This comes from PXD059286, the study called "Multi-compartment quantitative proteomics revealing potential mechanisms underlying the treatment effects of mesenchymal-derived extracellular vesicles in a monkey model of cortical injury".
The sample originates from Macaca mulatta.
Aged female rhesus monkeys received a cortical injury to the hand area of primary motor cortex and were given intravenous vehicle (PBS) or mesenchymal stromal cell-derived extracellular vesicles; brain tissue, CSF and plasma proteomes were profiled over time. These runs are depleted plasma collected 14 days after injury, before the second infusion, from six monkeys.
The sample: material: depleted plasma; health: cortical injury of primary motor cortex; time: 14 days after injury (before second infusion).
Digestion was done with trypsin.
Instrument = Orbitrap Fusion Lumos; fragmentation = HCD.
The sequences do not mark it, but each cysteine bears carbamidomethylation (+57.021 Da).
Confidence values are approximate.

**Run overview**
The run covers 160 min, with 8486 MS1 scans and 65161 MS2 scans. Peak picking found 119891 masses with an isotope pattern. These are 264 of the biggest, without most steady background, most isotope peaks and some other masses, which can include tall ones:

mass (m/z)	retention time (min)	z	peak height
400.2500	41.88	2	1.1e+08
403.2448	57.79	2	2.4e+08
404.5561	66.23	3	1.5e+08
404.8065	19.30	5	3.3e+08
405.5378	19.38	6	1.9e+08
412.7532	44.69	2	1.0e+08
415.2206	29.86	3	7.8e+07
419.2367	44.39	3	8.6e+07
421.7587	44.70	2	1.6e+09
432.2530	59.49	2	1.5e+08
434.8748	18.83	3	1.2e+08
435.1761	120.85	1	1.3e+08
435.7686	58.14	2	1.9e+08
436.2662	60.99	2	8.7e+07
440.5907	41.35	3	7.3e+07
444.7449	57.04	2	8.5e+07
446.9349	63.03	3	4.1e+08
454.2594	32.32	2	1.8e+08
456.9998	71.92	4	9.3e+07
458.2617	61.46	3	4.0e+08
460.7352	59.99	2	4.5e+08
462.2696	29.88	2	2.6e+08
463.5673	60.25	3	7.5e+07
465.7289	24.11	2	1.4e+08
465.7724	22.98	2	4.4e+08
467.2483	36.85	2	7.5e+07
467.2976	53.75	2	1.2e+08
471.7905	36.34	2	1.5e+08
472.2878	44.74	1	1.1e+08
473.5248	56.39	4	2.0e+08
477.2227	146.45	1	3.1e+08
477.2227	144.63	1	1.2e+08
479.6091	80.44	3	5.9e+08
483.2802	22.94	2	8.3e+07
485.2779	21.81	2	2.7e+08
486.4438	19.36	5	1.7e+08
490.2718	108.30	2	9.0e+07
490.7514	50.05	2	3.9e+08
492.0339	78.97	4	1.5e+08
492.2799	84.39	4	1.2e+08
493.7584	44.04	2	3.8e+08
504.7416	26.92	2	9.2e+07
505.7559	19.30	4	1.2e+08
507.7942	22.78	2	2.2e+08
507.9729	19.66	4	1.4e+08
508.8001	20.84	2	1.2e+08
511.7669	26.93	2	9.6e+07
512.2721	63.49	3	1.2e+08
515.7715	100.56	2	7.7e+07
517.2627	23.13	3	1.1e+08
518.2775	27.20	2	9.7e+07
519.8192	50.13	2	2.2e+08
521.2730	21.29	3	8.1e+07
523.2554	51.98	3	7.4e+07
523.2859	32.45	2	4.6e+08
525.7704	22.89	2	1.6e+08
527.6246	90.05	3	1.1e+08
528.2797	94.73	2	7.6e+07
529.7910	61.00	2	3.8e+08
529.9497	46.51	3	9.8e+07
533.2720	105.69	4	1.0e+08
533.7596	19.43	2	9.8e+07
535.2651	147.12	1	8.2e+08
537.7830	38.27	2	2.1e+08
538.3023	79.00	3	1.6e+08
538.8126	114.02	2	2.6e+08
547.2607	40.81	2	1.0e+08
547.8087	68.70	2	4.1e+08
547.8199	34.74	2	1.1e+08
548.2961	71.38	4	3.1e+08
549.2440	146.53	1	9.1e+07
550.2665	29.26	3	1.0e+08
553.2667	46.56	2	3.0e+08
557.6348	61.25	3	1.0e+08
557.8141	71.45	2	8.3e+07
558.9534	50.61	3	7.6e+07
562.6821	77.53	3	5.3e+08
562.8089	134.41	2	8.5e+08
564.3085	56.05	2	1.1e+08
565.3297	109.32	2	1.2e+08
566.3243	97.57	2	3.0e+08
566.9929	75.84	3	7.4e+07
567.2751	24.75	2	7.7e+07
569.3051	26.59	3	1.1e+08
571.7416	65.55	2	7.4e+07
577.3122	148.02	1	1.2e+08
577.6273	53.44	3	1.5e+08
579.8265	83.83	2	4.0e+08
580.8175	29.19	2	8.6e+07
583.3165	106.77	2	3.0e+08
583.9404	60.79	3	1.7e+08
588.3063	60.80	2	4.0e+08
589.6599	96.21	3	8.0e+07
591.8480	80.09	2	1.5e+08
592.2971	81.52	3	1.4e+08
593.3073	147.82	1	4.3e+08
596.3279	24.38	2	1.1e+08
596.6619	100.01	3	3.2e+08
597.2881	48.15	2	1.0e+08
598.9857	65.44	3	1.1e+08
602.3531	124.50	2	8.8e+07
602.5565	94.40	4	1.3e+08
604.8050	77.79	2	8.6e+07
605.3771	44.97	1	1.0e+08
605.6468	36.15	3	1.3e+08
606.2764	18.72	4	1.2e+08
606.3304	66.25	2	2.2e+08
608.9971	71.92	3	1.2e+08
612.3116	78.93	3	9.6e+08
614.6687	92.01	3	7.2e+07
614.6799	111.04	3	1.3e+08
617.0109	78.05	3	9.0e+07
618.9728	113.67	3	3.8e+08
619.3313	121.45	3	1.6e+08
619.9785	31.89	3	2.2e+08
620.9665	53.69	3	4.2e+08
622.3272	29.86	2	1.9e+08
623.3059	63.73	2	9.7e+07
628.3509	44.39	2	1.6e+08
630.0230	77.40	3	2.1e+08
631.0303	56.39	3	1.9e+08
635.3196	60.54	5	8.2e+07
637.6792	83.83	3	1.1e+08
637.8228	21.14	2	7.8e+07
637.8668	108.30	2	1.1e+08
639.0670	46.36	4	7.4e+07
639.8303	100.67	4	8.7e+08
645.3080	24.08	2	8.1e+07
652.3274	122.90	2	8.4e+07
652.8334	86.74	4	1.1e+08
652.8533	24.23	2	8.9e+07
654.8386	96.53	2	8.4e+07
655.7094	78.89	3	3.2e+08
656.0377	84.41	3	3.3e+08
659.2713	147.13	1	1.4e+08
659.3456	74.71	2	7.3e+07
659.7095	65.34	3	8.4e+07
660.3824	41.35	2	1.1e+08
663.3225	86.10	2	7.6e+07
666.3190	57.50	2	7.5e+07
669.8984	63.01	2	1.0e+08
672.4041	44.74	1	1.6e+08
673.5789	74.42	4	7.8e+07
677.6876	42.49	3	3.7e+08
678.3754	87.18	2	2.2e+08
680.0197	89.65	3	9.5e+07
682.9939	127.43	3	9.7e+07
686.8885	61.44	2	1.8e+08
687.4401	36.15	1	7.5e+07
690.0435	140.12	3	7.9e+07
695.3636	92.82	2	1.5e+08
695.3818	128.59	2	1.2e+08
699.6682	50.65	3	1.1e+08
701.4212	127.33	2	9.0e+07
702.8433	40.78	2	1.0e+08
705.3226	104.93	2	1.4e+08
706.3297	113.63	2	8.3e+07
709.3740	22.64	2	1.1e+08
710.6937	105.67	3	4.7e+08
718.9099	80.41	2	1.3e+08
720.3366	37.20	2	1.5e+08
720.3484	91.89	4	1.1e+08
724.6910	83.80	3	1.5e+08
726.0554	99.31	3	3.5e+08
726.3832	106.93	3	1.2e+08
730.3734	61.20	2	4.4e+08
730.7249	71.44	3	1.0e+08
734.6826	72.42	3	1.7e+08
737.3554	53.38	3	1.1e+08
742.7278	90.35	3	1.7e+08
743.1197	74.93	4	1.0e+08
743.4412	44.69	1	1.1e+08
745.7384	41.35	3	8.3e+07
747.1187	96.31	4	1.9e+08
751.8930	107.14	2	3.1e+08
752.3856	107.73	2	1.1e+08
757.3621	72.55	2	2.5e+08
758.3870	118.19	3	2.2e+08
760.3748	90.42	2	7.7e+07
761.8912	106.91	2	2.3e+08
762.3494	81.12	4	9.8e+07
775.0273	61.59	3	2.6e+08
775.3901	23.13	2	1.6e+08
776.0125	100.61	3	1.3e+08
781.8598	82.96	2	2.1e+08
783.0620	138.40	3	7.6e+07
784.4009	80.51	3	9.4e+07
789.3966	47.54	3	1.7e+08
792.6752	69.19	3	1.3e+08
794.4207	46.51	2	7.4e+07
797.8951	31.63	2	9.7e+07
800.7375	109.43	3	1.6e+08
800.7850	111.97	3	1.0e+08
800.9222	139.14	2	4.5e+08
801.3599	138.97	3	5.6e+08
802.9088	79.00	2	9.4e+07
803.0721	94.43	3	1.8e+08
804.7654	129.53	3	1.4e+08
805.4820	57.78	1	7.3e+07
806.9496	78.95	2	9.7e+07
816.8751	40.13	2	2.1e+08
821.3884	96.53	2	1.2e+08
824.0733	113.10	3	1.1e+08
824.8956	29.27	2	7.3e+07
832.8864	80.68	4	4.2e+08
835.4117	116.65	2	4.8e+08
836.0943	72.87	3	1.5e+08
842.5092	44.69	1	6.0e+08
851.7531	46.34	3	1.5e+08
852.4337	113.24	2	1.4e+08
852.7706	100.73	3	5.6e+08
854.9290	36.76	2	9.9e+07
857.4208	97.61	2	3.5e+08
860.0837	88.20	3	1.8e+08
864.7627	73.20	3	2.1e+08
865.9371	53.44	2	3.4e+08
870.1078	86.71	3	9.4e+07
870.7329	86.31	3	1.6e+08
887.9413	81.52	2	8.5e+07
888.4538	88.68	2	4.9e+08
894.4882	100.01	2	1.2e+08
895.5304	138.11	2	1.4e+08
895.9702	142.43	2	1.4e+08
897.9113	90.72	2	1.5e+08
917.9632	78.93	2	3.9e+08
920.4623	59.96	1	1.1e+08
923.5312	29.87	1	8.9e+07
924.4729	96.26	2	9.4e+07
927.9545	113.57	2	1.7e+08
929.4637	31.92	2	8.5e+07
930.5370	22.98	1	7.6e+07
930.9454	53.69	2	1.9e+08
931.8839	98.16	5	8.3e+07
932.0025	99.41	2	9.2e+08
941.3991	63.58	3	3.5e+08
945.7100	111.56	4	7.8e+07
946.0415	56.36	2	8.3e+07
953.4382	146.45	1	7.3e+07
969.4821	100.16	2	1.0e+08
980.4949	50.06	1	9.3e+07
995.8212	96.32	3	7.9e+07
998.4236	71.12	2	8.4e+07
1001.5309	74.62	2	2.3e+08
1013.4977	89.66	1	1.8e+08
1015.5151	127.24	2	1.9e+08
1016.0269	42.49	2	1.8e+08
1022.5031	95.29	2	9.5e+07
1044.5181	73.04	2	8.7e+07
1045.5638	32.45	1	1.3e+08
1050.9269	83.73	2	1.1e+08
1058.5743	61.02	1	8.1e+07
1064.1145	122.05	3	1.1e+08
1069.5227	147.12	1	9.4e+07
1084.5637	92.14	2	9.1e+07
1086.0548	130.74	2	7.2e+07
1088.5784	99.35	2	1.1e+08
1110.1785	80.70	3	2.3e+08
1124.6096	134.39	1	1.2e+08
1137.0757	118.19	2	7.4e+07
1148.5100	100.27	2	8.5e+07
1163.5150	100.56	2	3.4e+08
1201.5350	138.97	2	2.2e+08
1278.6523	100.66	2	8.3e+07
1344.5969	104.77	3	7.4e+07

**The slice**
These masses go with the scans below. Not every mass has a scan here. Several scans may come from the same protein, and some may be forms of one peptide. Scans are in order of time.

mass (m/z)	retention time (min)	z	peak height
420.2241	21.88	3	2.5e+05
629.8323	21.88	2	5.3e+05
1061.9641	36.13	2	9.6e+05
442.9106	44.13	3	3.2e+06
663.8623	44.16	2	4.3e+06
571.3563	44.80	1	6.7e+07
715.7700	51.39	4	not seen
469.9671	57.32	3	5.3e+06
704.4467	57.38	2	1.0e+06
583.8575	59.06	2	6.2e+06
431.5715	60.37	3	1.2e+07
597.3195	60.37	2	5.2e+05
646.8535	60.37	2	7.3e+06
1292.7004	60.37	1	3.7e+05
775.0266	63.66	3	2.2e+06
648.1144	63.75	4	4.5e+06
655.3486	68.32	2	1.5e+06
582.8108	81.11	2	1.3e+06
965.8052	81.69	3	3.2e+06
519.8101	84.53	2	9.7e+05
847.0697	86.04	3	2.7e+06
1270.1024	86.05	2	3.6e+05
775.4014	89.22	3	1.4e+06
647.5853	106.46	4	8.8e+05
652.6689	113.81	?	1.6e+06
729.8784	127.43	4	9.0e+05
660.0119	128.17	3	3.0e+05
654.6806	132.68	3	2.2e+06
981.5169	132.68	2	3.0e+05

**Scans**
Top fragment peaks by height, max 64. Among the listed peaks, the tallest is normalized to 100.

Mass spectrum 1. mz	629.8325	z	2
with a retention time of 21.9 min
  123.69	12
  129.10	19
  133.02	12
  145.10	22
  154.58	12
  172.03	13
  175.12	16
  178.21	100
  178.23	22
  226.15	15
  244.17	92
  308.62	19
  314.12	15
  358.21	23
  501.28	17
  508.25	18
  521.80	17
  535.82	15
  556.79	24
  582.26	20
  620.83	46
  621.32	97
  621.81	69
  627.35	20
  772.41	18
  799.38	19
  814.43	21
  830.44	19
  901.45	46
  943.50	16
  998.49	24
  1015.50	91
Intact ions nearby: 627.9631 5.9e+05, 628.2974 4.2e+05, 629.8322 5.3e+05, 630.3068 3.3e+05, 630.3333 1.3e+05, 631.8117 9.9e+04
Likeliest peptide: CREVKVENPK
Probability: 90%
From: Complement C1s subcomponent (C1S, H9FZ52)
Fragment assignments: y1-H2O = 129.10 | y2-H2O = 226.15 | y2 = 244.17 | y3 = 358.21 | b8(2+) = 508.25 | b9(2+) = 556.79 | precursor-H2O(2+) = 620.83 | precursor-NH3(2+) = 621.32 | b6 = 772.41 | b7 = 901.45 | b8-NH3 = 998.49 | b8 = 1015.50

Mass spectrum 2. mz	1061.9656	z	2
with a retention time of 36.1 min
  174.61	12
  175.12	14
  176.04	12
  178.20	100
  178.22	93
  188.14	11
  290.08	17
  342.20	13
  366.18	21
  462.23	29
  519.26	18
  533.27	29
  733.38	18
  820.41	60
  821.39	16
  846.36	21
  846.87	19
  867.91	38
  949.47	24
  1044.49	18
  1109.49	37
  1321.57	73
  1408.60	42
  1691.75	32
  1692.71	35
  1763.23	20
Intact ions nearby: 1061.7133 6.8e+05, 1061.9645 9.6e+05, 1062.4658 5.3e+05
Likeliest peptide: not identified

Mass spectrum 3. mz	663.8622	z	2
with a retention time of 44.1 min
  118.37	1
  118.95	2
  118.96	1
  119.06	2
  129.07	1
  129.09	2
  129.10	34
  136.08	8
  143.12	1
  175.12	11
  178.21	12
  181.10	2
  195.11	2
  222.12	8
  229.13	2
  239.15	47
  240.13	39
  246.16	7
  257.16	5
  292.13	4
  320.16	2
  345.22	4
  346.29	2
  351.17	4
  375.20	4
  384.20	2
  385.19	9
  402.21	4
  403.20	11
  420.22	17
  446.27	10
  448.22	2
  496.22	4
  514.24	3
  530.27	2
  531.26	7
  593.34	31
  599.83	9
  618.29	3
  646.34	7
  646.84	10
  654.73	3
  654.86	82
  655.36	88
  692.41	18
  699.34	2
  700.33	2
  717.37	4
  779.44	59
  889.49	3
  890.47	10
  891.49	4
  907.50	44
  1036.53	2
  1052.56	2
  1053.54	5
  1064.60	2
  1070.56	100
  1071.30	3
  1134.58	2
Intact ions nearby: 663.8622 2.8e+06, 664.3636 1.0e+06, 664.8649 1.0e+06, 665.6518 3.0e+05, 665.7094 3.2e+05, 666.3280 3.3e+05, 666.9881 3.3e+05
Likeliest peptide: QKYQSVFTVAR
Probability: 99%
From: Complement C1q C chain (C1QC, F7HEL0)
Fragment assignments: immonium Y = 136.08 | y1 = 175.12 | y2-NH3 = 229.13 | b2-H2O = 239.15 | b2-NH3 = 240.13 | y2 = 246.16 | b2 = 257.16 | int YQ = 292.13 | y3 = 345.22 | b3-H2O = 402.21 | b3-NH3 = 403.20 | b3 = 420.22 | y4 = 446.27 | b4-H2O = 530.27 | b4-NH3 = 531.26 | y5 = 593.34 | y10(2+) = 599.83 | b5-NH3 = 618.29 | precursor-H2O(2+) = 654.86 | precursor-H2O(2+)+i = 655.36 | y6 = 692.41 | y7 = 779.44 | y8-H2O = 889.49 | y8-NH3 = 890.47 | y8 = 907.50 | y9-H2O = 1052.56 | y9-NH3 = 1053.54 | y9 = 1070.56

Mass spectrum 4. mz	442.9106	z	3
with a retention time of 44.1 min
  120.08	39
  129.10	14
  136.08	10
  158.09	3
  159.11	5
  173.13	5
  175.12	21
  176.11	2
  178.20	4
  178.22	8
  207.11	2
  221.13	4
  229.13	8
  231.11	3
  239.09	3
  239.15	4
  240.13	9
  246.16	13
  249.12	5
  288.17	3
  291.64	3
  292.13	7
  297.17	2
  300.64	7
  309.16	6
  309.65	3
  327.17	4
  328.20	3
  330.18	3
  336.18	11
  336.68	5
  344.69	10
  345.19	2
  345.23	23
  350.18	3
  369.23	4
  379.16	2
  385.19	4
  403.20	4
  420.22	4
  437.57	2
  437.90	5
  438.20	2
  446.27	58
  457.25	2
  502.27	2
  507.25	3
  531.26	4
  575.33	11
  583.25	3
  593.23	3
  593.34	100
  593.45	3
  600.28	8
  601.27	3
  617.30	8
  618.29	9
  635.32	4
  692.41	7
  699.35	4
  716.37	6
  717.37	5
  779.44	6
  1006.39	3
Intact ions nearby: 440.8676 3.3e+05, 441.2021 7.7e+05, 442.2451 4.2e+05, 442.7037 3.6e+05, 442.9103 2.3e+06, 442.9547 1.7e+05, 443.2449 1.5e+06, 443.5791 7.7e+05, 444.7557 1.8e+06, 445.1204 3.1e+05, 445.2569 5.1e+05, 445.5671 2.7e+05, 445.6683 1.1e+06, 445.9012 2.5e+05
Same neutral mass as scan 3, at another charge and at about the same time. The peaks in common include scan 3's b3, y1, y2, y3, y4, y5, y6 and y7.
Likeliest peptide: QKYQSVFTVAR
Probability: 99%
From: Complement C1q C chain (C1QC, F7HEL0)
Fragment assignments: b2-H2O(2+) = 120.08 | immonium Y = 136.08 | y1-NH3 = 158.09 | y1 = 175.12 | int FT-CO = 221.13 | y2-NH3 = 229.13 | int FT-H2O = 231.11 | b2-H2O = 239.15 | b2-NH3 = 240.13 | y2 = 246.16 | int FT = 249.12 | y5-H2O(2+) = 288.17 | int YQ = 292.13 | y5(2+) = 297.17 | b5-H2O(2+) = 309.16 | y3-NH3 = 328.20 | y3 = 345.23 | int YQS = 379.16 | b3-NH3 = 403.20 | b3 = 420.22 | y4 = 446.27 | int KYQS = 507.25 | b4-NH3 = 531.26 | y5-H2O = 575.33 | y5 = 593.34 | b5-H2O = 617.30 | b5-NH3 = 618.29 | b5 = 635.32 | y6 = 692.41 | b6-H2O = 716.37 | y7 = 779.44

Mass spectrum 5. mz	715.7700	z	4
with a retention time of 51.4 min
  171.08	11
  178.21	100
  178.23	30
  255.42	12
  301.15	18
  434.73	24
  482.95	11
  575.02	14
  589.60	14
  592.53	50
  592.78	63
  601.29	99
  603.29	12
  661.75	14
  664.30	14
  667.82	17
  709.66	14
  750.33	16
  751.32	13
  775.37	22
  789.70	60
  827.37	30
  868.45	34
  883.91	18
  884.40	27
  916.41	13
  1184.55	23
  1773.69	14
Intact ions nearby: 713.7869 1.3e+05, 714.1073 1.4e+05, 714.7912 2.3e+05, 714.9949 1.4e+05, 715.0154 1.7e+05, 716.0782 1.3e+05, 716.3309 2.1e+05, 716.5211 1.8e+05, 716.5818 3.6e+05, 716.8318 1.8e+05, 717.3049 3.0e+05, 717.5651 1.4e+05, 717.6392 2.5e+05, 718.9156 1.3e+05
Likeliest peptide: unidentified

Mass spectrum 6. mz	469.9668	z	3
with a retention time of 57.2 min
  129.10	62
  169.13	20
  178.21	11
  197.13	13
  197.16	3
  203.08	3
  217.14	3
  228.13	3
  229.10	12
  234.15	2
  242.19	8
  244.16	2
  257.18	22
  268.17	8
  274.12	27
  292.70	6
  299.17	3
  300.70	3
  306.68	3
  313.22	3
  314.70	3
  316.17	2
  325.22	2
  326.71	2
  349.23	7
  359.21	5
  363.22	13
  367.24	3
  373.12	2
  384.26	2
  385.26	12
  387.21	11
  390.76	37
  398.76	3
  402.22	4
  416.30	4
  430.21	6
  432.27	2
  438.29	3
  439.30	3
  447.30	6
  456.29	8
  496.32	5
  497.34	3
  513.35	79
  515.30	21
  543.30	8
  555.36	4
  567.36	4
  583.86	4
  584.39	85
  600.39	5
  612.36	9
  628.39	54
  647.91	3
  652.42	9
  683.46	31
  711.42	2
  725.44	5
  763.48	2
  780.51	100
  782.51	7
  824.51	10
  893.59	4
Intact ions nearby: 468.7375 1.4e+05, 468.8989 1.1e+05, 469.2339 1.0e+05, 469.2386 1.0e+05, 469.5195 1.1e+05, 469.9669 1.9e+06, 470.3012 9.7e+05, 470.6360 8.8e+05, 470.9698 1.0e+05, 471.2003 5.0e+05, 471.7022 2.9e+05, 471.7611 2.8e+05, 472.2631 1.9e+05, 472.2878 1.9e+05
Likeliest peptide: LKAAMLPVAPLRK
Probability: 99%
From: Complement C1s subcomponent (C1S, H9FZ52)
Fragment assignments: y1-H2O = 129.10 | int PV-CO = 169.13 | int PV = 197.13 | int AM = 203.08 | b2 = 242.19 | y4(2+) = 257.18 | int PVA = 268.17 | int AAM = 274.12 | y5(2+) = 292.70 | b3 = 313.22 | b6(2+) = 314.70 | int AML = 316.17 | b7(2+) = 363.22 | int PLR = 367.24 | b4 = 384.26 | int AAML = 387.21 | y7(2+) = 390.76 | int KAAM = 402.22 | y3 = 416.30 | y12(3+) = 432.27 | int APLR = 438.29 | y8(2+) = 447.30 | y4-NH3 = 496.32 | y4 = 513.35 | b5 = 515.30 | y5-NH3 = 567.36 | y11(2+) = 583.86 | y5 = 584.39 | a6 = 600.39 | b6 = 628.39 | y12(2+) = 647.91 | y6 = 683.46 | b7 = 725.44 | y7-NH3 = 763.48 | y7 = 780.51 | b8 = 824.51 | y8 = 893.59

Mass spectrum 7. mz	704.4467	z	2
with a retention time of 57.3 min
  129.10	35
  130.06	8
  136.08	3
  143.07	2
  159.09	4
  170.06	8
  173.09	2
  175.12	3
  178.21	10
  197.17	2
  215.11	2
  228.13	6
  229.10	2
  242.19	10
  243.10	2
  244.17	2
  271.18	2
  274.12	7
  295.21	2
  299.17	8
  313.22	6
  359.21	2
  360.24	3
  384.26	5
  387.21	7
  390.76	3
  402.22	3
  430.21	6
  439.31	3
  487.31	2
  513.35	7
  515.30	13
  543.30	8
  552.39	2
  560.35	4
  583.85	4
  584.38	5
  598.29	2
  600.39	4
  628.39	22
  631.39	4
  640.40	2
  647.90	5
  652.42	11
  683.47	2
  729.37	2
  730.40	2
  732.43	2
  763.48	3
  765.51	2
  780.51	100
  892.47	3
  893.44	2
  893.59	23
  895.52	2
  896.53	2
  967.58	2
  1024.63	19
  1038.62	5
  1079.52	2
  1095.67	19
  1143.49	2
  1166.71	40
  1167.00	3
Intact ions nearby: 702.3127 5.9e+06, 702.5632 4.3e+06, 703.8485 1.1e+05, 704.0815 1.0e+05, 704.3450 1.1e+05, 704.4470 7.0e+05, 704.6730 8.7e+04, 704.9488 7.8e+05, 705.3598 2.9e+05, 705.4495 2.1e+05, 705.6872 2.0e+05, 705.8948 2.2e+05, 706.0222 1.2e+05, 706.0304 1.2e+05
The same neutral mass as scan 6, at another charge and at about the same time. Recurring here: scan 6's b6, y4, y5, y7, y7(2+), y8, y11(2+) and y12(2+).
Likeliest peptide: LKAAMLPVAPLRK
Probability: 99%
From: Complement C1s subcomponent (C1S, H9FZ52)
Fragment assignments: y1-H2O = 129.10 | b2 = 242.19 | int KAA = 271.18 | int AAM = 274.12 | b3-H2O = 295.21 | b3 = 313.22 | b4 = 384.26 | int AAML = 387.21 | y7(2+) = 390.76 | int KAAM = 402.22 | a5 = 487.31 | y4 = 513.35 | b5 = 515.30 | y11(2+) = 583.85 | y5 = 584.38 | a6 = 600.39 | b6 = 628.39 | b12(2+) = 631.39 | y12(2+) = 647.90 | y7-NH3 = 763.48 | y7 = 780.51 | y8 = 893.59 | y9 = 1024.63 | y10 = 1095.67 | y11 = 1166.71

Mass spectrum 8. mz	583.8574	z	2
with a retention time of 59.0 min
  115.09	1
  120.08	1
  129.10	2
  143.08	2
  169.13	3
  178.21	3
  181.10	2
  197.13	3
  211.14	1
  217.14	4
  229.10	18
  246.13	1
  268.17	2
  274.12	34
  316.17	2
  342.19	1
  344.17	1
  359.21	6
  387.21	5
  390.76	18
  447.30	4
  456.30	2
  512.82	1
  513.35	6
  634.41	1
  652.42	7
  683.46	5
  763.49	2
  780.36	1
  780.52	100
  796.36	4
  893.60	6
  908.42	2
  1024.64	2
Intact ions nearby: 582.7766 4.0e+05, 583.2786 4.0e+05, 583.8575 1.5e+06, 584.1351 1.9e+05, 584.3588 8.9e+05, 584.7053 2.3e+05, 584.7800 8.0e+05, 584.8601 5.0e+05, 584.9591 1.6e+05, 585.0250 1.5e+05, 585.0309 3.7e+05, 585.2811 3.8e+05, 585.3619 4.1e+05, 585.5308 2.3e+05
Compared with scan 6, the neutral mass is about 241.18 Da lighter. Shared peaks include that scan's y4, y6, y7, y7(2+), y8 and y8(2+). Moved by the same mass: that scan's b4 to 143.08 (b2 here), b5 to 274.12 (b3 here), b6 to 387.21 (b4 here).
Likeliest peptide: AAMLPVAPLRK
Probability: 99%
From: Complement C1s subcomponent (C1S, H9FZ52)
Fragment assignments: a2 = 115.09 | y1-H2O = 129.10 | b2 = 143.08 | int PV-CO = 169.13 | int PV = 197.13 | int LP = 211.14 | a3 = 246.13 | int PVA = 268.17 | b3 = 274.12 | int AML = 316.17 | int MLP = 342.19 | a4 = 359.21 | b4 = 387.21 | y7(2+) = 390.76 | y8(2+) = 447.30 | y9(2+) = 512.82 | y4 = 513.35 | int PVAPLR = 634.41 | y6 = 683.46 | y7-NH3 = 763.49 | y7 = 780.52 | y8 = 893.60 | y9 = 1024.64

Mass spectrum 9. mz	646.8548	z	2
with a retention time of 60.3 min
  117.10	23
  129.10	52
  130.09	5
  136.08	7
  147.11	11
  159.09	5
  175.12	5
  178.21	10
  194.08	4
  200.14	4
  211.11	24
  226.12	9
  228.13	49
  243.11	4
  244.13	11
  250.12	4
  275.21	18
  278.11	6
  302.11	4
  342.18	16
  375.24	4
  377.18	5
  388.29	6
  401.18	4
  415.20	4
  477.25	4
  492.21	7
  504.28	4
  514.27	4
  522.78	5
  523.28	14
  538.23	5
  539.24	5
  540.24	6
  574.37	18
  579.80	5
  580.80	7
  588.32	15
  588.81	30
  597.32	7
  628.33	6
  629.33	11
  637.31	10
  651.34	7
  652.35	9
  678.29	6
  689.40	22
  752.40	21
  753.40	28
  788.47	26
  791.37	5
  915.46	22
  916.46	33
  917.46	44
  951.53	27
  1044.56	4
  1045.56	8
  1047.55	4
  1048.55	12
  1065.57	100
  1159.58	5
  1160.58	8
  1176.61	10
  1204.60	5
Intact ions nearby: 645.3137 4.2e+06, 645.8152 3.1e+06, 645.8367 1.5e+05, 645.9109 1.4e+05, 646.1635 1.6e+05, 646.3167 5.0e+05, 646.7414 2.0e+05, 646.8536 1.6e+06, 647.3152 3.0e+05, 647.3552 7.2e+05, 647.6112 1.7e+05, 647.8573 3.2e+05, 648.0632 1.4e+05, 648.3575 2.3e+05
Likeliest peptide: VQNYVDWIKK
Probability: 99%
From: Complement C1s subcomponent (C1S, H9FZ52)
Fragment assignments: y1-H2O = 129.10 | y1-NH3 = 130.09 | immonium Y = 136.08 | y1 = 147.11 | immonium W = 159.09 | a2 = 200.14 | b2-NH3 = 211.11 | b2 = 228.13 | int QN = 243.11 | int NY-CO = 250.12 | y2 = 275.21 | int NY = 278.11 | int DW = 302.11 | b3 = 342.18 | int NYV = 377.18 | y3 = 388.29 | int VDW = 401.18 | int DWI = 415.20 | int NYVD = 492.21 | y4 = 574.37 | y9-H2O(2+) = 588.32 | y9-NH3(2+) = 588.81 | y9(2+) = 597.32 | y5 = 689.40 | y6 = 788.47 | y7 = 951.53 | y8-NH3 = 1048.55 | y8 = 1065.57 | y9-NH3 = 1176.61

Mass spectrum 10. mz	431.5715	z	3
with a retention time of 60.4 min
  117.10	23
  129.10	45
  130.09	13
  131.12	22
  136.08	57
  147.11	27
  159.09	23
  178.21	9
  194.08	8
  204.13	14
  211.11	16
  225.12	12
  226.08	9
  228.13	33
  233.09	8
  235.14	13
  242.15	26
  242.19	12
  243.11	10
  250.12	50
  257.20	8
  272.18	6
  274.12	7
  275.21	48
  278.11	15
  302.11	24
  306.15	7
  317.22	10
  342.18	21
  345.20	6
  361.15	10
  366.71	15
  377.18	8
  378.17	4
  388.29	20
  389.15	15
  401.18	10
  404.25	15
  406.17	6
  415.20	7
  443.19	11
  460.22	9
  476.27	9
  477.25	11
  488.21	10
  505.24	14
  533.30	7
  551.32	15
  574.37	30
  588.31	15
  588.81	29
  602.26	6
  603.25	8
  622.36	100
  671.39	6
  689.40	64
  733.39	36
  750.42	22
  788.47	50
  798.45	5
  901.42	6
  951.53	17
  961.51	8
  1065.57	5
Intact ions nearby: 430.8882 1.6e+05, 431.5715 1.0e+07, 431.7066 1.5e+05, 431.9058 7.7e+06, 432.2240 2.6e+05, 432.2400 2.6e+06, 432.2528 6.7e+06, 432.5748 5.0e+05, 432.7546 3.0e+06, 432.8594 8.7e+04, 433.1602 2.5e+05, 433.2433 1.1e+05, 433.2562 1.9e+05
The same neutral mass as scan 9, in a different charge state and at about the same time. The peaks in common include scan 9's y1, y2, y3, y4, y5, y6, y7 and y8.
Likeliest peptide: VQNYVDWIKK
Probability: 99%
From: Complement C1s subcomponent (C1S, H9FZ52)
Fragment assignments: y1-H2O = 129.10 | y1-NH3 = 130.09 | immonium Y = 136.08 | y1 = 147.11 | immonium W = 159.09 | b2-NH3 = 211.11 | b2 = 228.13 | int IK = 242.19 | int QN = 243.11 | int NY-CO = 250.12 | y2-H2O = 257.20 | int DW-CO = 274.12 | y2 = 275.21 | int NY = 278.11 | int DW = 302.11 | b3 = 342.18 | y5(2+) = 345.20 | int NYV = 377.18 | int YVD = 378.17 | y3 = 388.29 | int VDW = 401.18 | int QNY = 406.17 | int DWI = 415.20 | y7(2+) = 476.27 | a4 = 477.25 | b4-NH3 = 488.21 | b4 = 505.24 | y4 = 574.37 | y9-H2O(2+) = 588.31 | y9-NH3(2+) = 588.81 | y5-H2O = 671.39 | y5 = 689.40 | y6 = 788.47 | y7 = 951.53 | y8 = 1065.57
Likely co-fragmented peptide: LQAFSLGK (2+), giving y2 = 204.13 | b2 = 242.15 | y3 = 317.22 | y4 = 404.25 | y5 = 551.32 | y6 = 622.36 | y7 = 750.42

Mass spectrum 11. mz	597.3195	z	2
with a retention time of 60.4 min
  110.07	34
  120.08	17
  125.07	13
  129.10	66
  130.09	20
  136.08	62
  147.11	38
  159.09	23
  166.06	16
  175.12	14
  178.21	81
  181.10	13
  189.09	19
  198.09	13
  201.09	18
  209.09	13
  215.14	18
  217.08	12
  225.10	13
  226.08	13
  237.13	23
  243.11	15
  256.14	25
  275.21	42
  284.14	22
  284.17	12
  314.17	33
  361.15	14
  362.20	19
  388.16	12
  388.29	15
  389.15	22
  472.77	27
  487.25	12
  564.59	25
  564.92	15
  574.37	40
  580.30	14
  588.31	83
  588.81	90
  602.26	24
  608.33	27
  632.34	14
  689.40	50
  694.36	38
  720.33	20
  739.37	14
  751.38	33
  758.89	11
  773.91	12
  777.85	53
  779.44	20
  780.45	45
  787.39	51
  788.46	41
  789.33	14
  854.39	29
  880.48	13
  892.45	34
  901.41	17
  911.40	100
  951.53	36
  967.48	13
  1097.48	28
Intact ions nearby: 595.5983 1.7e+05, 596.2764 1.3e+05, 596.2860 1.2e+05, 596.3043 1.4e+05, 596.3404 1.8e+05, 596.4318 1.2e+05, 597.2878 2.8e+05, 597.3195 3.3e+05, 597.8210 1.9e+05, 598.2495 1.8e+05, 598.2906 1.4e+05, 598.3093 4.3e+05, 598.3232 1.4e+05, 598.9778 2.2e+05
Relative to scan 10, this peptide measures about 99.07 Da lighter. The two peak together, so the shorter may have broken off the longer in the ion source. Recurring here: that scan's y1, y2, y3, y4, y5, y6 and y7. Shifted by that mass: that scan's b3 to 243.11 (b2 here).
Likeliest peptide: QNYVDWIKK
Probability: 99%
From: Complement C1s subcomponent (C1S, H9FZ52)
Fragment assignments: y1-H2O = 129.10 | y1-NH3 = 130.09 | immonium Y = 136.08 | y1 = 147.11 | immonium W = 159.09 | b2-H2O = 225.10 | b2-NH3 = 226.08 | b2 = 243.11 | y2 = 275.21 | b3-H2O = 388.16 | y3 = 388.29 | b3-NH3 = 389.15 | y4 = 574.37 | precursor-H2O(2+) = 588.31 | precursor-NH3(2+) = 588.81 | b5-H2O = 602.26 | y5 = 689.40 | y6 = 788.46 | b6-NH3 = 789.33 | b7-H2O = 901.41 | y7 = 951.53

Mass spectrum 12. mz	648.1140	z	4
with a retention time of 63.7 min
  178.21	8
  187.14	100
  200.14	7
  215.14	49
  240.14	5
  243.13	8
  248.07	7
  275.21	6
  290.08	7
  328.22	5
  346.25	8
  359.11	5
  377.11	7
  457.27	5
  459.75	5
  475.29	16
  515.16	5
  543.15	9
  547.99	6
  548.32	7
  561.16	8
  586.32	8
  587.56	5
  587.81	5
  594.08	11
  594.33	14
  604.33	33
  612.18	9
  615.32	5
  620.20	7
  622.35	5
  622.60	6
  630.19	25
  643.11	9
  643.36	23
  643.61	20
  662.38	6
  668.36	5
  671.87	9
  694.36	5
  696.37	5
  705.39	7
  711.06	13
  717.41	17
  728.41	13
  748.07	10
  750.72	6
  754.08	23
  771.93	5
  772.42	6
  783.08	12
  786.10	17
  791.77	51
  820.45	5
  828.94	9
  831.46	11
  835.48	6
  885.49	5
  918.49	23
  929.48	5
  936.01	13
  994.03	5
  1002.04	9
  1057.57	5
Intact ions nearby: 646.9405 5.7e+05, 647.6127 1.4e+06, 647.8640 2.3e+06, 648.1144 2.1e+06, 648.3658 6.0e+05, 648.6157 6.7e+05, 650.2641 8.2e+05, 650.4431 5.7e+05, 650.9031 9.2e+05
Likeliest peptide: not identified

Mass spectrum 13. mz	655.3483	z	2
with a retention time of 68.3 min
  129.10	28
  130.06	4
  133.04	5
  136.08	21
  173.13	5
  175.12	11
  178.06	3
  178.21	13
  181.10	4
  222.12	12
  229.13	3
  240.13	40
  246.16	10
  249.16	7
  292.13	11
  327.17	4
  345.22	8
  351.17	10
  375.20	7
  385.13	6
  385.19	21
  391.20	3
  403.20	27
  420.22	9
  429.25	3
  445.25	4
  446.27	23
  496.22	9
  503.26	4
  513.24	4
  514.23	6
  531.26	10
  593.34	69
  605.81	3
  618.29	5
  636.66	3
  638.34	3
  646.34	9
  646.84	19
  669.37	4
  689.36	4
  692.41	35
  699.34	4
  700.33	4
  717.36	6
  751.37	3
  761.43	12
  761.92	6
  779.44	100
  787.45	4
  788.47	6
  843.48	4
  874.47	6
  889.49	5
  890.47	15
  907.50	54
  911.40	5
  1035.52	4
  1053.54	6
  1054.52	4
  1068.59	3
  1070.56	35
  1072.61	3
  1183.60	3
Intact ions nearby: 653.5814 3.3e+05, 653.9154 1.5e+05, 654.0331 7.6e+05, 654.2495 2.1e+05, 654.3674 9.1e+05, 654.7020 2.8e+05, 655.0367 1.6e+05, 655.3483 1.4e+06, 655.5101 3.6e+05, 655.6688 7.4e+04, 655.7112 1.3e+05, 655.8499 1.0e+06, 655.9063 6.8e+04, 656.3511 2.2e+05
Compared with scan 3, this peptide measures about 17.03 Da lighter. Shared peaks include scan 3's y2, y3, y4, y5, y6, y7, y8 and y9. Moved by the same mass: that scan's b2 to 240.13, b3 to 403.20.
Likeliest peptide: [-17.0265]-QKYQSVFTVAR
Probability: 99%
From: Complement C1q C chain (C1QC, F7HEL0)
Fragment assignments: immonium Y = 136.08 | y1 = 175.12 | b2-H2O = 222.12 | y2-NH3 = 229.13 | b2 = 240.13 | y2 = 246.16 | int YQ = 292.13 | y3 = 345.22 | a3 = 375.20 | b3-H2O = 385.19 | b3 = 403.20 | int KYQ = 420.22 | y8-H2O(2+) = 445.25 | y4 = 446.27 | a4 = 503.26 | b4-H2O = 513.24 | b4-NH3 = 514.23 | b4 = 531.26 | y5 = 593.34 | b5 = 618.29 | precursor-H2O(2+) = 646.34 | precursor-NH3(2+) = 646.84 | a6 = 689.36 | y6 = 692.41 | b6-H2O = 699.34 | b6-NH3 = 700.33 | b6 = 717.36 | y7-H2O = 761.43 | y7 = 779.44 | y8-H2O = 889.49 | y8-NH3 = 890.47 | y8 = 907.50 | y9-NH3 = 1053.54 | y9 = 1070.56

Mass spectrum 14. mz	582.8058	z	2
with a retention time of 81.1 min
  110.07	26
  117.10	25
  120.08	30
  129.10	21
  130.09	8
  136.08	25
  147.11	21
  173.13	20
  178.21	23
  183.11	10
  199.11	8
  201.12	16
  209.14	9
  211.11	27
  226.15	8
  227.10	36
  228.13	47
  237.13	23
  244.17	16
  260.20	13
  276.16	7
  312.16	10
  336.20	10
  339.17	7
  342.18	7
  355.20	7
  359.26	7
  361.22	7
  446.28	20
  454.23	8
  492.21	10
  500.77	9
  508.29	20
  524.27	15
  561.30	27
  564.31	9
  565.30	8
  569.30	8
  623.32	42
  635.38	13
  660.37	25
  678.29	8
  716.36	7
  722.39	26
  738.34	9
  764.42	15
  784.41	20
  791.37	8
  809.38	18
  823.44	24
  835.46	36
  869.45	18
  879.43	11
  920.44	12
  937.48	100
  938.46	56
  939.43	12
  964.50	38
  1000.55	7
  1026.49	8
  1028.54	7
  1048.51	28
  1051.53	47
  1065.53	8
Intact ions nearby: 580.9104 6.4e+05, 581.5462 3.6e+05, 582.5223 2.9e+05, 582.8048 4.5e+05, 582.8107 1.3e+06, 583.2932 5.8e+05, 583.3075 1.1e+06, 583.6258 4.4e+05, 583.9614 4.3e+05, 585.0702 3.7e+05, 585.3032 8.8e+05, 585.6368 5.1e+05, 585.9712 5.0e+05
Compared with scan 10, the neutral mass is about 128.10 Da lighter. The peaks in common include that scan's b2, b3 and y1. Shifted by that mass: scan 10's y3 to 260.20 (y2 here), y4 to 446.28 (y3 here), y5 to 561.30 (y4 here), y6 to 660.37 (y5 here), y7 to 823.44 (y6 here).
Likeliest peptide: VQNYVDWIK
Probability: 99%
From: Complement C1s subcomponent (C1S, H9FZ52)
Fragment assignments: y1-H2O = 129.10 | y1-NH3 = 130.09 | immonium Y = 136.08 | y1 = 147.11 | b2-NH3 = 211.11 | b2 = 228.13 | y2 = 260.20 | b3 = 342.18 | y3 = 446.28 | int NYVD = 492.21 | y8-H2O(2+) = 524.27 | y4 = 561.30 | y5 = 660.37 | y6 = 823.44 | y7-NH3 = 920.44 | y7 = 937.48 | y8-NH3 = 1048.51 | y8 = 1065.53

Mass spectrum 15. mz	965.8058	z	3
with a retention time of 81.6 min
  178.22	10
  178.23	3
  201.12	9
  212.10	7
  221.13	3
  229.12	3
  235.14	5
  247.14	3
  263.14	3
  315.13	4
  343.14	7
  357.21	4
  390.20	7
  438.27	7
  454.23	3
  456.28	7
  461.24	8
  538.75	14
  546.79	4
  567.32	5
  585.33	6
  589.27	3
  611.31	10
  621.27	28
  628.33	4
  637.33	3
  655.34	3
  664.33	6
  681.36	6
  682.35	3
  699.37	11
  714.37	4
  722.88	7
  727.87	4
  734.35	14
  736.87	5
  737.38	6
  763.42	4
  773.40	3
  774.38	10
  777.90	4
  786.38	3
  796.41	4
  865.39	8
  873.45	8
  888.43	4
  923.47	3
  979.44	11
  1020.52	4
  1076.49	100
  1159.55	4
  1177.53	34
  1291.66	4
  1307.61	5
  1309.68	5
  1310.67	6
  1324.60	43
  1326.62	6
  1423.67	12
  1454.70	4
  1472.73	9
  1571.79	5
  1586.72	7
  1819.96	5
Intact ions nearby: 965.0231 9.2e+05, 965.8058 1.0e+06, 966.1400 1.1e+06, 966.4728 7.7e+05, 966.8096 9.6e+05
Likeliest peptide: EVKVENPKADAGAYVFTPNMICAGGEK
Probability: 99%
From: Complement C1s subcomponent (C1S, H9FZ52)
Fragment assignments: a2 = 201.12 | int NP = 212.10 | b2 = 229.12 | int VF = 247.14 | int ADAG = 315.13 | int PNM = 343.14 | b3 = 357.21 | y4 = 390.20 | b4-H2O = 438.27 | b4 = 456.28 | y5 = 461.24 | y10(2+) = 538.75 | b10-H2O(2+) = 546.79 | b5-H2O = 567.32 | b5 = 585.33 | y11(2+) = 589.27 | b12-NH3(2+) = 611.31 | y6 = 621.27 | b13(2+) = 655.34 | b6-H2O = 681.36 | b6-NH3 = 682.35 | b6 = 699.37 | b14-H2O(2+) = 727.87 | y7 = 734.35 | b14(2+) = 736.87 | b14(2+)+i = 737.38 | b15-NH3(2+) = 777.90 | b7 = 796.41 | y8 = 865.39 | y9 = 979.44 | y10 = 1076.49 | y11 = 1177.53 | b13-H2O = 1291.66 | b13 = 1309.68 | y12 = 1324.60 | y13 = 1423.67 | b14-H2O = 1454.70 | b14 = 1472.73 | b15 = 1571.79 | y14 = 1586.72

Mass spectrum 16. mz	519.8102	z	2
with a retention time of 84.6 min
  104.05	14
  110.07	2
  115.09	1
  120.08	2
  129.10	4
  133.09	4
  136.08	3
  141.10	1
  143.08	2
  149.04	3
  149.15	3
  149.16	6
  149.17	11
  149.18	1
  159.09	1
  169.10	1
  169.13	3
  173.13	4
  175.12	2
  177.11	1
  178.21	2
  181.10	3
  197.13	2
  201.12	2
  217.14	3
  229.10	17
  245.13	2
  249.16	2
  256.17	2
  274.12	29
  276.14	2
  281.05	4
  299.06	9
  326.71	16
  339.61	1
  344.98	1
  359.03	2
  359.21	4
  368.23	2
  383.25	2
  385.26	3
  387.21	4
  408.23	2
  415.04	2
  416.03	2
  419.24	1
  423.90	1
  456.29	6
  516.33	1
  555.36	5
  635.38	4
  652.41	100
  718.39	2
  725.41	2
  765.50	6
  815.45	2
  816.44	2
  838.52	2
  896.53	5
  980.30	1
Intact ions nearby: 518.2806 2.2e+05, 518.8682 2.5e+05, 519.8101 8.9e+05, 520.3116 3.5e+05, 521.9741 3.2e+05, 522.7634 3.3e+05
Against scan 8, the neutral mass is about 128.09 Da lighter. The peaks in common include that scan's b2, b3 and b4. Moved by the same mass, divided by the ion's charge: that scan's y4 to 385.26 (y3 here), y6 to 555.36 (y5 here), y7 to 652.41 (y6 here), y7(2+) to 326.71 (y6(2+) here), y8 to 765.50 (y7 here).
Likeliest peptide: AAMLPVAPLR
Probability: 99%
From: Complement C1s subcomponent (C1S, H9FZ52)
Fragment assignments: immonium M = 104.05 | a2 = 115.09 | int AP-CO = 141.10 | b2 = 143.08 | int AP = 169.10 | int PV-CO = 169.13 | y1 = 175.12 | int PV = 197.13 | int ML-CO = 217.14 | int ML = 245.13 | b3 = 274.12 | y6(2+) = 326.71 | a4 = 359.21 | y3-NH3 = 368.23 | y7(2+) = 383.25 | y3 = 385.26 | b4 = 387.21 | y4 = 456.29 | y5 = 555.36 | y6 = 652.41 | y7 = 765.50 | y8 = 896.53

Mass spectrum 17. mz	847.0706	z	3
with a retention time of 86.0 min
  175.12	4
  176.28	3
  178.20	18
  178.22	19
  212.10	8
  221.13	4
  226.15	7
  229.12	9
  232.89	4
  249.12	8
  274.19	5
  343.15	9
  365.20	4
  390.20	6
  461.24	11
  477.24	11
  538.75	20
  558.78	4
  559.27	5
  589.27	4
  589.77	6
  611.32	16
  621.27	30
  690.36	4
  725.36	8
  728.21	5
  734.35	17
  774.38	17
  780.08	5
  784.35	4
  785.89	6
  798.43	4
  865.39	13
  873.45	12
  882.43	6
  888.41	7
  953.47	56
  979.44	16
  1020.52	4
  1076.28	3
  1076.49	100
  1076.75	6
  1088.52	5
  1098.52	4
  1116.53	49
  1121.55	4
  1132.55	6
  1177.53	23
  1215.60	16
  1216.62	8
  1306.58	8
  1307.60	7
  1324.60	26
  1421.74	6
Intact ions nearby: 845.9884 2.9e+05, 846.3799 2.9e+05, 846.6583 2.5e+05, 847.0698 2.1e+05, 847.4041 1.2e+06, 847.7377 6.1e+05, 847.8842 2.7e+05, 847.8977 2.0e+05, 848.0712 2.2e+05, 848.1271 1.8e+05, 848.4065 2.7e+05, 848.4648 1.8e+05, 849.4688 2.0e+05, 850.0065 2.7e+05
Compared with scan 15, the neutral mass is about 356.21 Da lighter. Recurring here: scan 15's y7, y8, y9, y10, y10(2+), y11, y11(2+) and y12. Moved by the same mass, divided by the ion's charge: scan 15's b5 to 229.12 (b2 here), b13 to 953.47 (b10 here), b13(2+) to 477.24 (b10(2+) here), b14 to 1116.53 (b11 here), b15 to 1215.60 (b12 here).
Likeliest peptide: VENPKADAGAYVFTPNMICAGGEK
Probability: 99%
From: Complement C1s subcomponent (C1S, H9FZ52)
Fragment assignments: int NP = 212.10 | int FT-CO = 221.13 | int PK = 226.15 | b2 = 229.12 | int FT = 249.12 | int PNM = 343.15 | y4 = 390.20 | y5 = 461.24 | b10(2+) = 477.24 | y10(2+) = 538.75 | y11(2+) = 589.27 | y6 = 621.27 | y7 = 734.35 | y8 = 865.39 | b9 = 882.43 | b10 = 953.47 | y9 = 979.44 | y10 = 1076.49 | b11-H2O = 1098.52 | b11 = 1116.53 | y11 = 1177.53 | b12 = 1215.60 | y12-H2O = 1306.58 | y12 = 1324.60

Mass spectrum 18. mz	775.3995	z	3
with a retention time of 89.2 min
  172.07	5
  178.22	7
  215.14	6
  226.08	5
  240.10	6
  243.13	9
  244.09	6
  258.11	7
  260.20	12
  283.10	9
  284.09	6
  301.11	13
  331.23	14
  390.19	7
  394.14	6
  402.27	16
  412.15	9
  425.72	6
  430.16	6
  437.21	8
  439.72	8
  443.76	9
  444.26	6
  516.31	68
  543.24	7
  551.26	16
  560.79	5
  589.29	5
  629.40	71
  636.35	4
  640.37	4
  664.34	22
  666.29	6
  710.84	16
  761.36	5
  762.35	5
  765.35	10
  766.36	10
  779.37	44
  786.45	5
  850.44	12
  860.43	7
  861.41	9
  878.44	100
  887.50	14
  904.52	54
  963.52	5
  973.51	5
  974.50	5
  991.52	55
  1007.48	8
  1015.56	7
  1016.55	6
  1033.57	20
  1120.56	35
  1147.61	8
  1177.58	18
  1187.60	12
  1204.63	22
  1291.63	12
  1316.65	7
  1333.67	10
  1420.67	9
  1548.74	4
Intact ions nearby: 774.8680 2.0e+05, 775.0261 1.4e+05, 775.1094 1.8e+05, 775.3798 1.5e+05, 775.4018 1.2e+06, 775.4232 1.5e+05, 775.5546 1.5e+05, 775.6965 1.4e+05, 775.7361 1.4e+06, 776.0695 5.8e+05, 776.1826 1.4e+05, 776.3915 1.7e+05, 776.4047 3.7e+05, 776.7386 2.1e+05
Likeliest peptide: not identified

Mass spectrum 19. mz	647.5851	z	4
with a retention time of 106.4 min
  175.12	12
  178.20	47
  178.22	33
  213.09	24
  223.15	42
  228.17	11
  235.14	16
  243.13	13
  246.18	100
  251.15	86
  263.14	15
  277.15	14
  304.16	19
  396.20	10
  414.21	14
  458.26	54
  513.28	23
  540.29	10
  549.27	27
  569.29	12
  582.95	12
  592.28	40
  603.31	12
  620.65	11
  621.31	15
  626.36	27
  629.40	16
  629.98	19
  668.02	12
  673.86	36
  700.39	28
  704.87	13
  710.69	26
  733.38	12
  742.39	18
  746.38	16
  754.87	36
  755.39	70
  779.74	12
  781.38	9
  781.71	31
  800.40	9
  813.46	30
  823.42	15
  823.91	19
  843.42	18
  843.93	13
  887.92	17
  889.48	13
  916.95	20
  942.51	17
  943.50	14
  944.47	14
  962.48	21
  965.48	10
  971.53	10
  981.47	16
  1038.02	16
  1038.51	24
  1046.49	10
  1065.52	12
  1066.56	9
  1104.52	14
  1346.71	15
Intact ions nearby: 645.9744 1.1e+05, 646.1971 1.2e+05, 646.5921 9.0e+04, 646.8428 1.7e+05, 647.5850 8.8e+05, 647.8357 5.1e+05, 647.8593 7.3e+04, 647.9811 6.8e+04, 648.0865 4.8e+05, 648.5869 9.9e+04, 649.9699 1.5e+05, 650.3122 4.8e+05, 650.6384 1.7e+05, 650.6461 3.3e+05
Likeliest peptide: HLYVLEFSDHPGIHELLEPDVK
Probability: 99%
From: Carboxypeptidase N catalytic chain (CPN1, F6XVC9)
Fragment assignments: int PD = 213.09 | a2 = 223.15 | y2-H2O = 228.17 | int YV-CO = 235.14 | int LE = 243.13 | y2 = 246.18 | b2 = 251.15 | int YV = 263.14 | int LY = 277.15 | b3-H2O = 396.20 | b3 = 414.21 | y4 = 458.26 | b4 = 513.28 | y9(2+) = 540.29 | b14(3+) = 549.27 | y5-H2O = 569.29 | b15(3+) = 592.28 | b10(2+) = 621.31 | b5 = 626.36 | b16(3+) = 629.98 | y12(2+) = 673.86 | y6 = 700.39 | b18(3+) = 710.69 | y13-H2O(2+) = 733.38 | y13(2+) = 742.39 | b13(2+) = 754.87 | b6 = 755.39 | y20(3+) = 779.74 | b20(3+) = 781.38 | y7 = 813.46 | b14(2+) = 823.42 | y15(2+) = 843.42 | b15(2+) = 887.92 | y16(2+) = 916.95 | y8 = 942.51 | b16(2+) = 944.47 | y17(2+) = 981.47 | y18(2+) = 1038.02 | y18(2+)+i = 1038.51 | b18(2+) = 1065.52 | b9 = 1104.52 | y12 = 1346.71

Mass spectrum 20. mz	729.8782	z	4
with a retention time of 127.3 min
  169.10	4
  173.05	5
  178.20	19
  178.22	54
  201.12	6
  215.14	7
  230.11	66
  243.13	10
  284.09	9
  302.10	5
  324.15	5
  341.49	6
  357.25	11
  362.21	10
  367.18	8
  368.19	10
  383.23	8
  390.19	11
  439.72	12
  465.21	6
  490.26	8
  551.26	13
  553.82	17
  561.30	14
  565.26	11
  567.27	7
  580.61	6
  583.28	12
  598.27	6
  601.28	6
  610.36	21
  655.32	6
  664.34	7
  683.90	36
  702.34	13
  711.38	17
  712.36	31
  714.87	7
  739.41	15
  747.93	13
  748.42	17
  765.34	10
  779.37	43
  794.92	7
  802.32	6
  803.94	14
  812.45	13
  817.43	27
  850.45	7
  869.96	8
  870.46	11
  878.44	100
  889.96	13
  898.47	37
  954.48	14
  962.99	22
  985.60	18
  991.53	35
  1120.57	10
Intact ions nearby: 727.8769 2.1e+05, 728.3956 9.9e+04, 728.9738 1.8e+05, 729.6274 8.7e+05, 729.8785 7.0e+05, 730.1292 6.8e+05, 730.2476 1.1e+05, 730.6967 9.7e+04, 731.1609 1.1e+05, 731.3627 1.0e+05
Likeliest peptide: KLYQDVMLENFRNLLSVGHQAFHR via the M+1 peak
Probability: 20%
Other candidates: KLYQDVMLENFRN[+0.9840]LLSVGHQAFHR [5%]
Deamidation and a 13C precursor both add about 1 Da.
From: Zinc finger protein 224 (ZNF225, F7E657), if the peptide is right
Fragment assignments (top candidate): b7(2+) = 439.72 | y14(3+) = 561.30 | b7 = 878.44 | y15-NH3(2+) = 889.96 | y15(2+) = 898.47 | y16-NH3(2+) = 954.48 | y16(2+) = 962.99 | b8 = 991.53 | b9 = 1120.57

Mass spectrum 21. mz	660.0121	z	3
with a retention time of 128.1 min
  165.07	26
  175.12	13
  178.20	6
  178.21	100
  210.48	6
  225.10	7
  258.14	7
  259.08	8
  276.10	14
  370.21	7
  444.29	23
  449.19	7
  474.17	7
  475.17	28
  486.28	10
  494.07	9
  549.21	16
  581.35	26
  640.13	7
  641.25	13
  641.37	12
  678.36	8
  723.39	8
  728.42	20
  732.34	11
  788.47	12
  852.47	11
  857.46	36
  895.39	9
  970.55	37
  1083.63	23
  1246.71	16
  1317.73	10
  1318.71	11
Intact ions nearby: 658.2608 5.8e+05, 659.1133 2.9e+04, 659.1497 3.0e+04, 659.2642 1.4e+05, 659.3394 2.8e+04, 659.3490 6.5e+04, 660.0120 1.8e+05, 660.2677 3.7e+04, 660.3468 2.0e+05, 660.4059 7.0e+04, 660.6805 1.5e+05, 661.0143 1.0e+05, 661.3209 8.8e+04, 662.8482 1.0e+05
Likeliest peptide: M[+15.9949]QSGLQAYLLEFHGLVR
Probability: 99%
From: Endothelial protein C receptor (PROCR, A0A5F7ZJY1)
Fragment assignments: y1 = 175.12 | int SGL = 258.14 | b2-NH3 = 259.08 | b2 = 276.10 | y4 = 444.29 | y5 = 581.35 | y12(2+) = 723.39 | y6 = 728.42 | b7 = 732.34 | y7 = 857.46 | b8 = 895.39 | y8 = 970.55 | y9 = 1083.63 | y10 = 1246.71 | y11 = 1317.73

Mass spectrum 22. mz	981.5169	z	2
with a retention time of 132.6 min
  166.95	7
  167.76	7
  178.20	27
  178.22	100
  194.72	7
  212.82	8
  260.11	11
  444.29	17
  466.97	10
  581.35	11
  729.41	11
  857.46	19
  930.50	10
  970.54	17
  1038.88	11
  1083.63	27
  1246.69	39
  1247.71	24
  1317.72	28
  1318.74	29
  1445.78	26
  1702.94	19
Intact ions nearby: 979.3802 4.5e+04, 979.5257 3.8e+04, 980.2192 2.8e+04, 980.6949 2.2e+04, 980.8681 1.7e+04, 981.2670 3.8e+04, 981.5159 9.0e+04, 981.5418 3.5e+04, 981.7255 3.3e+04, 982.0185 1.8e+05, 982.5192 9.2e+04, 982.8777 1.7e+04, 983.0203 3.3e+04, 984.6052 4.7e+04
Relative to scan 21, the neutral mass is about 16.00 Da lighter. Shared peaks include that scan's y4, y5, y7, y8, y9, y10 and y11. Shifted by that mass: that scan's b2 to 260.11.
Likeliest peptide: MQSGLQAYLLEFHGLVR
Probability: 99%
From: Endothelial protein C receptor (PROCR, A0A5F7ZJY1)
Fragment assignments: b2 = 260.11 | y4 = 444.29 | y5 = 581.35 | y7 = 857.46 | y8 = 970.54 | y9 = 1083.63 | y10 = 1246.69 | y11 = 1317.72 | y11+i = 1318.74 | y12 = 1445.78 | y15 = 1702.94

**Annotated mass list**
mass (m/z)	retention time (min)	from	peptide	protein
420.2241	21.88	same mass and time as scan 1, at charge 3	CREVKVENPK	C1S
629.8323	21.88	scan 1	CREVKVENPK	C1S
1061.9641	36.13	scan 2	no label	-
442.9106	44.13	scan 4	QKYQSVFTVAR	C1QC
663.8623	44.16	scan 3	QKYQSVFTVAR	C1QC
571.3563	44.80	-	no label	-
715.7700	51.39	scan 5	no label	-
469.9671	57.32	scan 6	LKAAMLPVAPLRK	C1S
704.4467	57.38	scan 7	LKAAMLPVAPLRK	C1S
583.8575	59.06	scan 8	AAMLPVAPLRK	C1S
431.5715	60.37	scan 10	VQNYVDWIKK	C1S
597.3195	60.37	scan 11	QNYVDWIKK	C1S
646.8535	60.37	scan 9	VQNYVDWIKK	C1S
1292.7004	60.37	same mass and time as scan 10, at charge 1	VQNYVDWIKK	C1S
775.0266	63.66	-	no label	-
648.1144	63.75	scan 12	no label	-
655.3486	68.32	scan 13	[-17.0265]-QKYQSVFTVAR	C1QC
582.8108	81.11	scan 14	VQNYVDWIK	C1S
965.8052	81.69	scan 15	EVKVENPKADAGAYVFTPNMICAGGEK	C1S
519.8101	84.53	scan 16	AAMLPVAPLR	C1S
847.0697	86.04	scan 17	VENPKADAGAYVFTPNMICAGGEK	C1S
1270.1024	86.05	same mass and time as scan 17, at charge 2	VENPKADAGAYVFTPNMICAGGEK	C1S
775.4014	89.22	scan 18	no label	-
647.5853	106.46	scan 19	HLYVLEFSDHPGIHELLEPDVK	CPN1
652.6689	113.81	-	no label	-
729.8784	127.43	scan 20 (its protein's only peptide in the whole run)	KLYQDVMLENFRNLLSVGHQAFHR via the M+1 peak (only a guess)	ZNF225, if the peptide is right (rests on one peptide)
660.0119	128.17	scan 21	M[+15.9949]QSGLQAYLLEFHGLVR	PROCR
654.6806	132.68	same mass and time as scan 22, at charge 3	MQSGLQAYLLEFHGLVR	PROCR
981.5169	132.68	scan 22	MQSGLQAYLLEFHGLVR	PROCR

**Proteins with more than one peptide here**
- Scans 1, 6, 7, 8, 9, 10, 11, 14, 15, 16 and 17: 9 peptides of Complement C1s subcomponent (C1S, H9FZ52). These scans cover residues 582-623 and 668-677 of its 688 residues.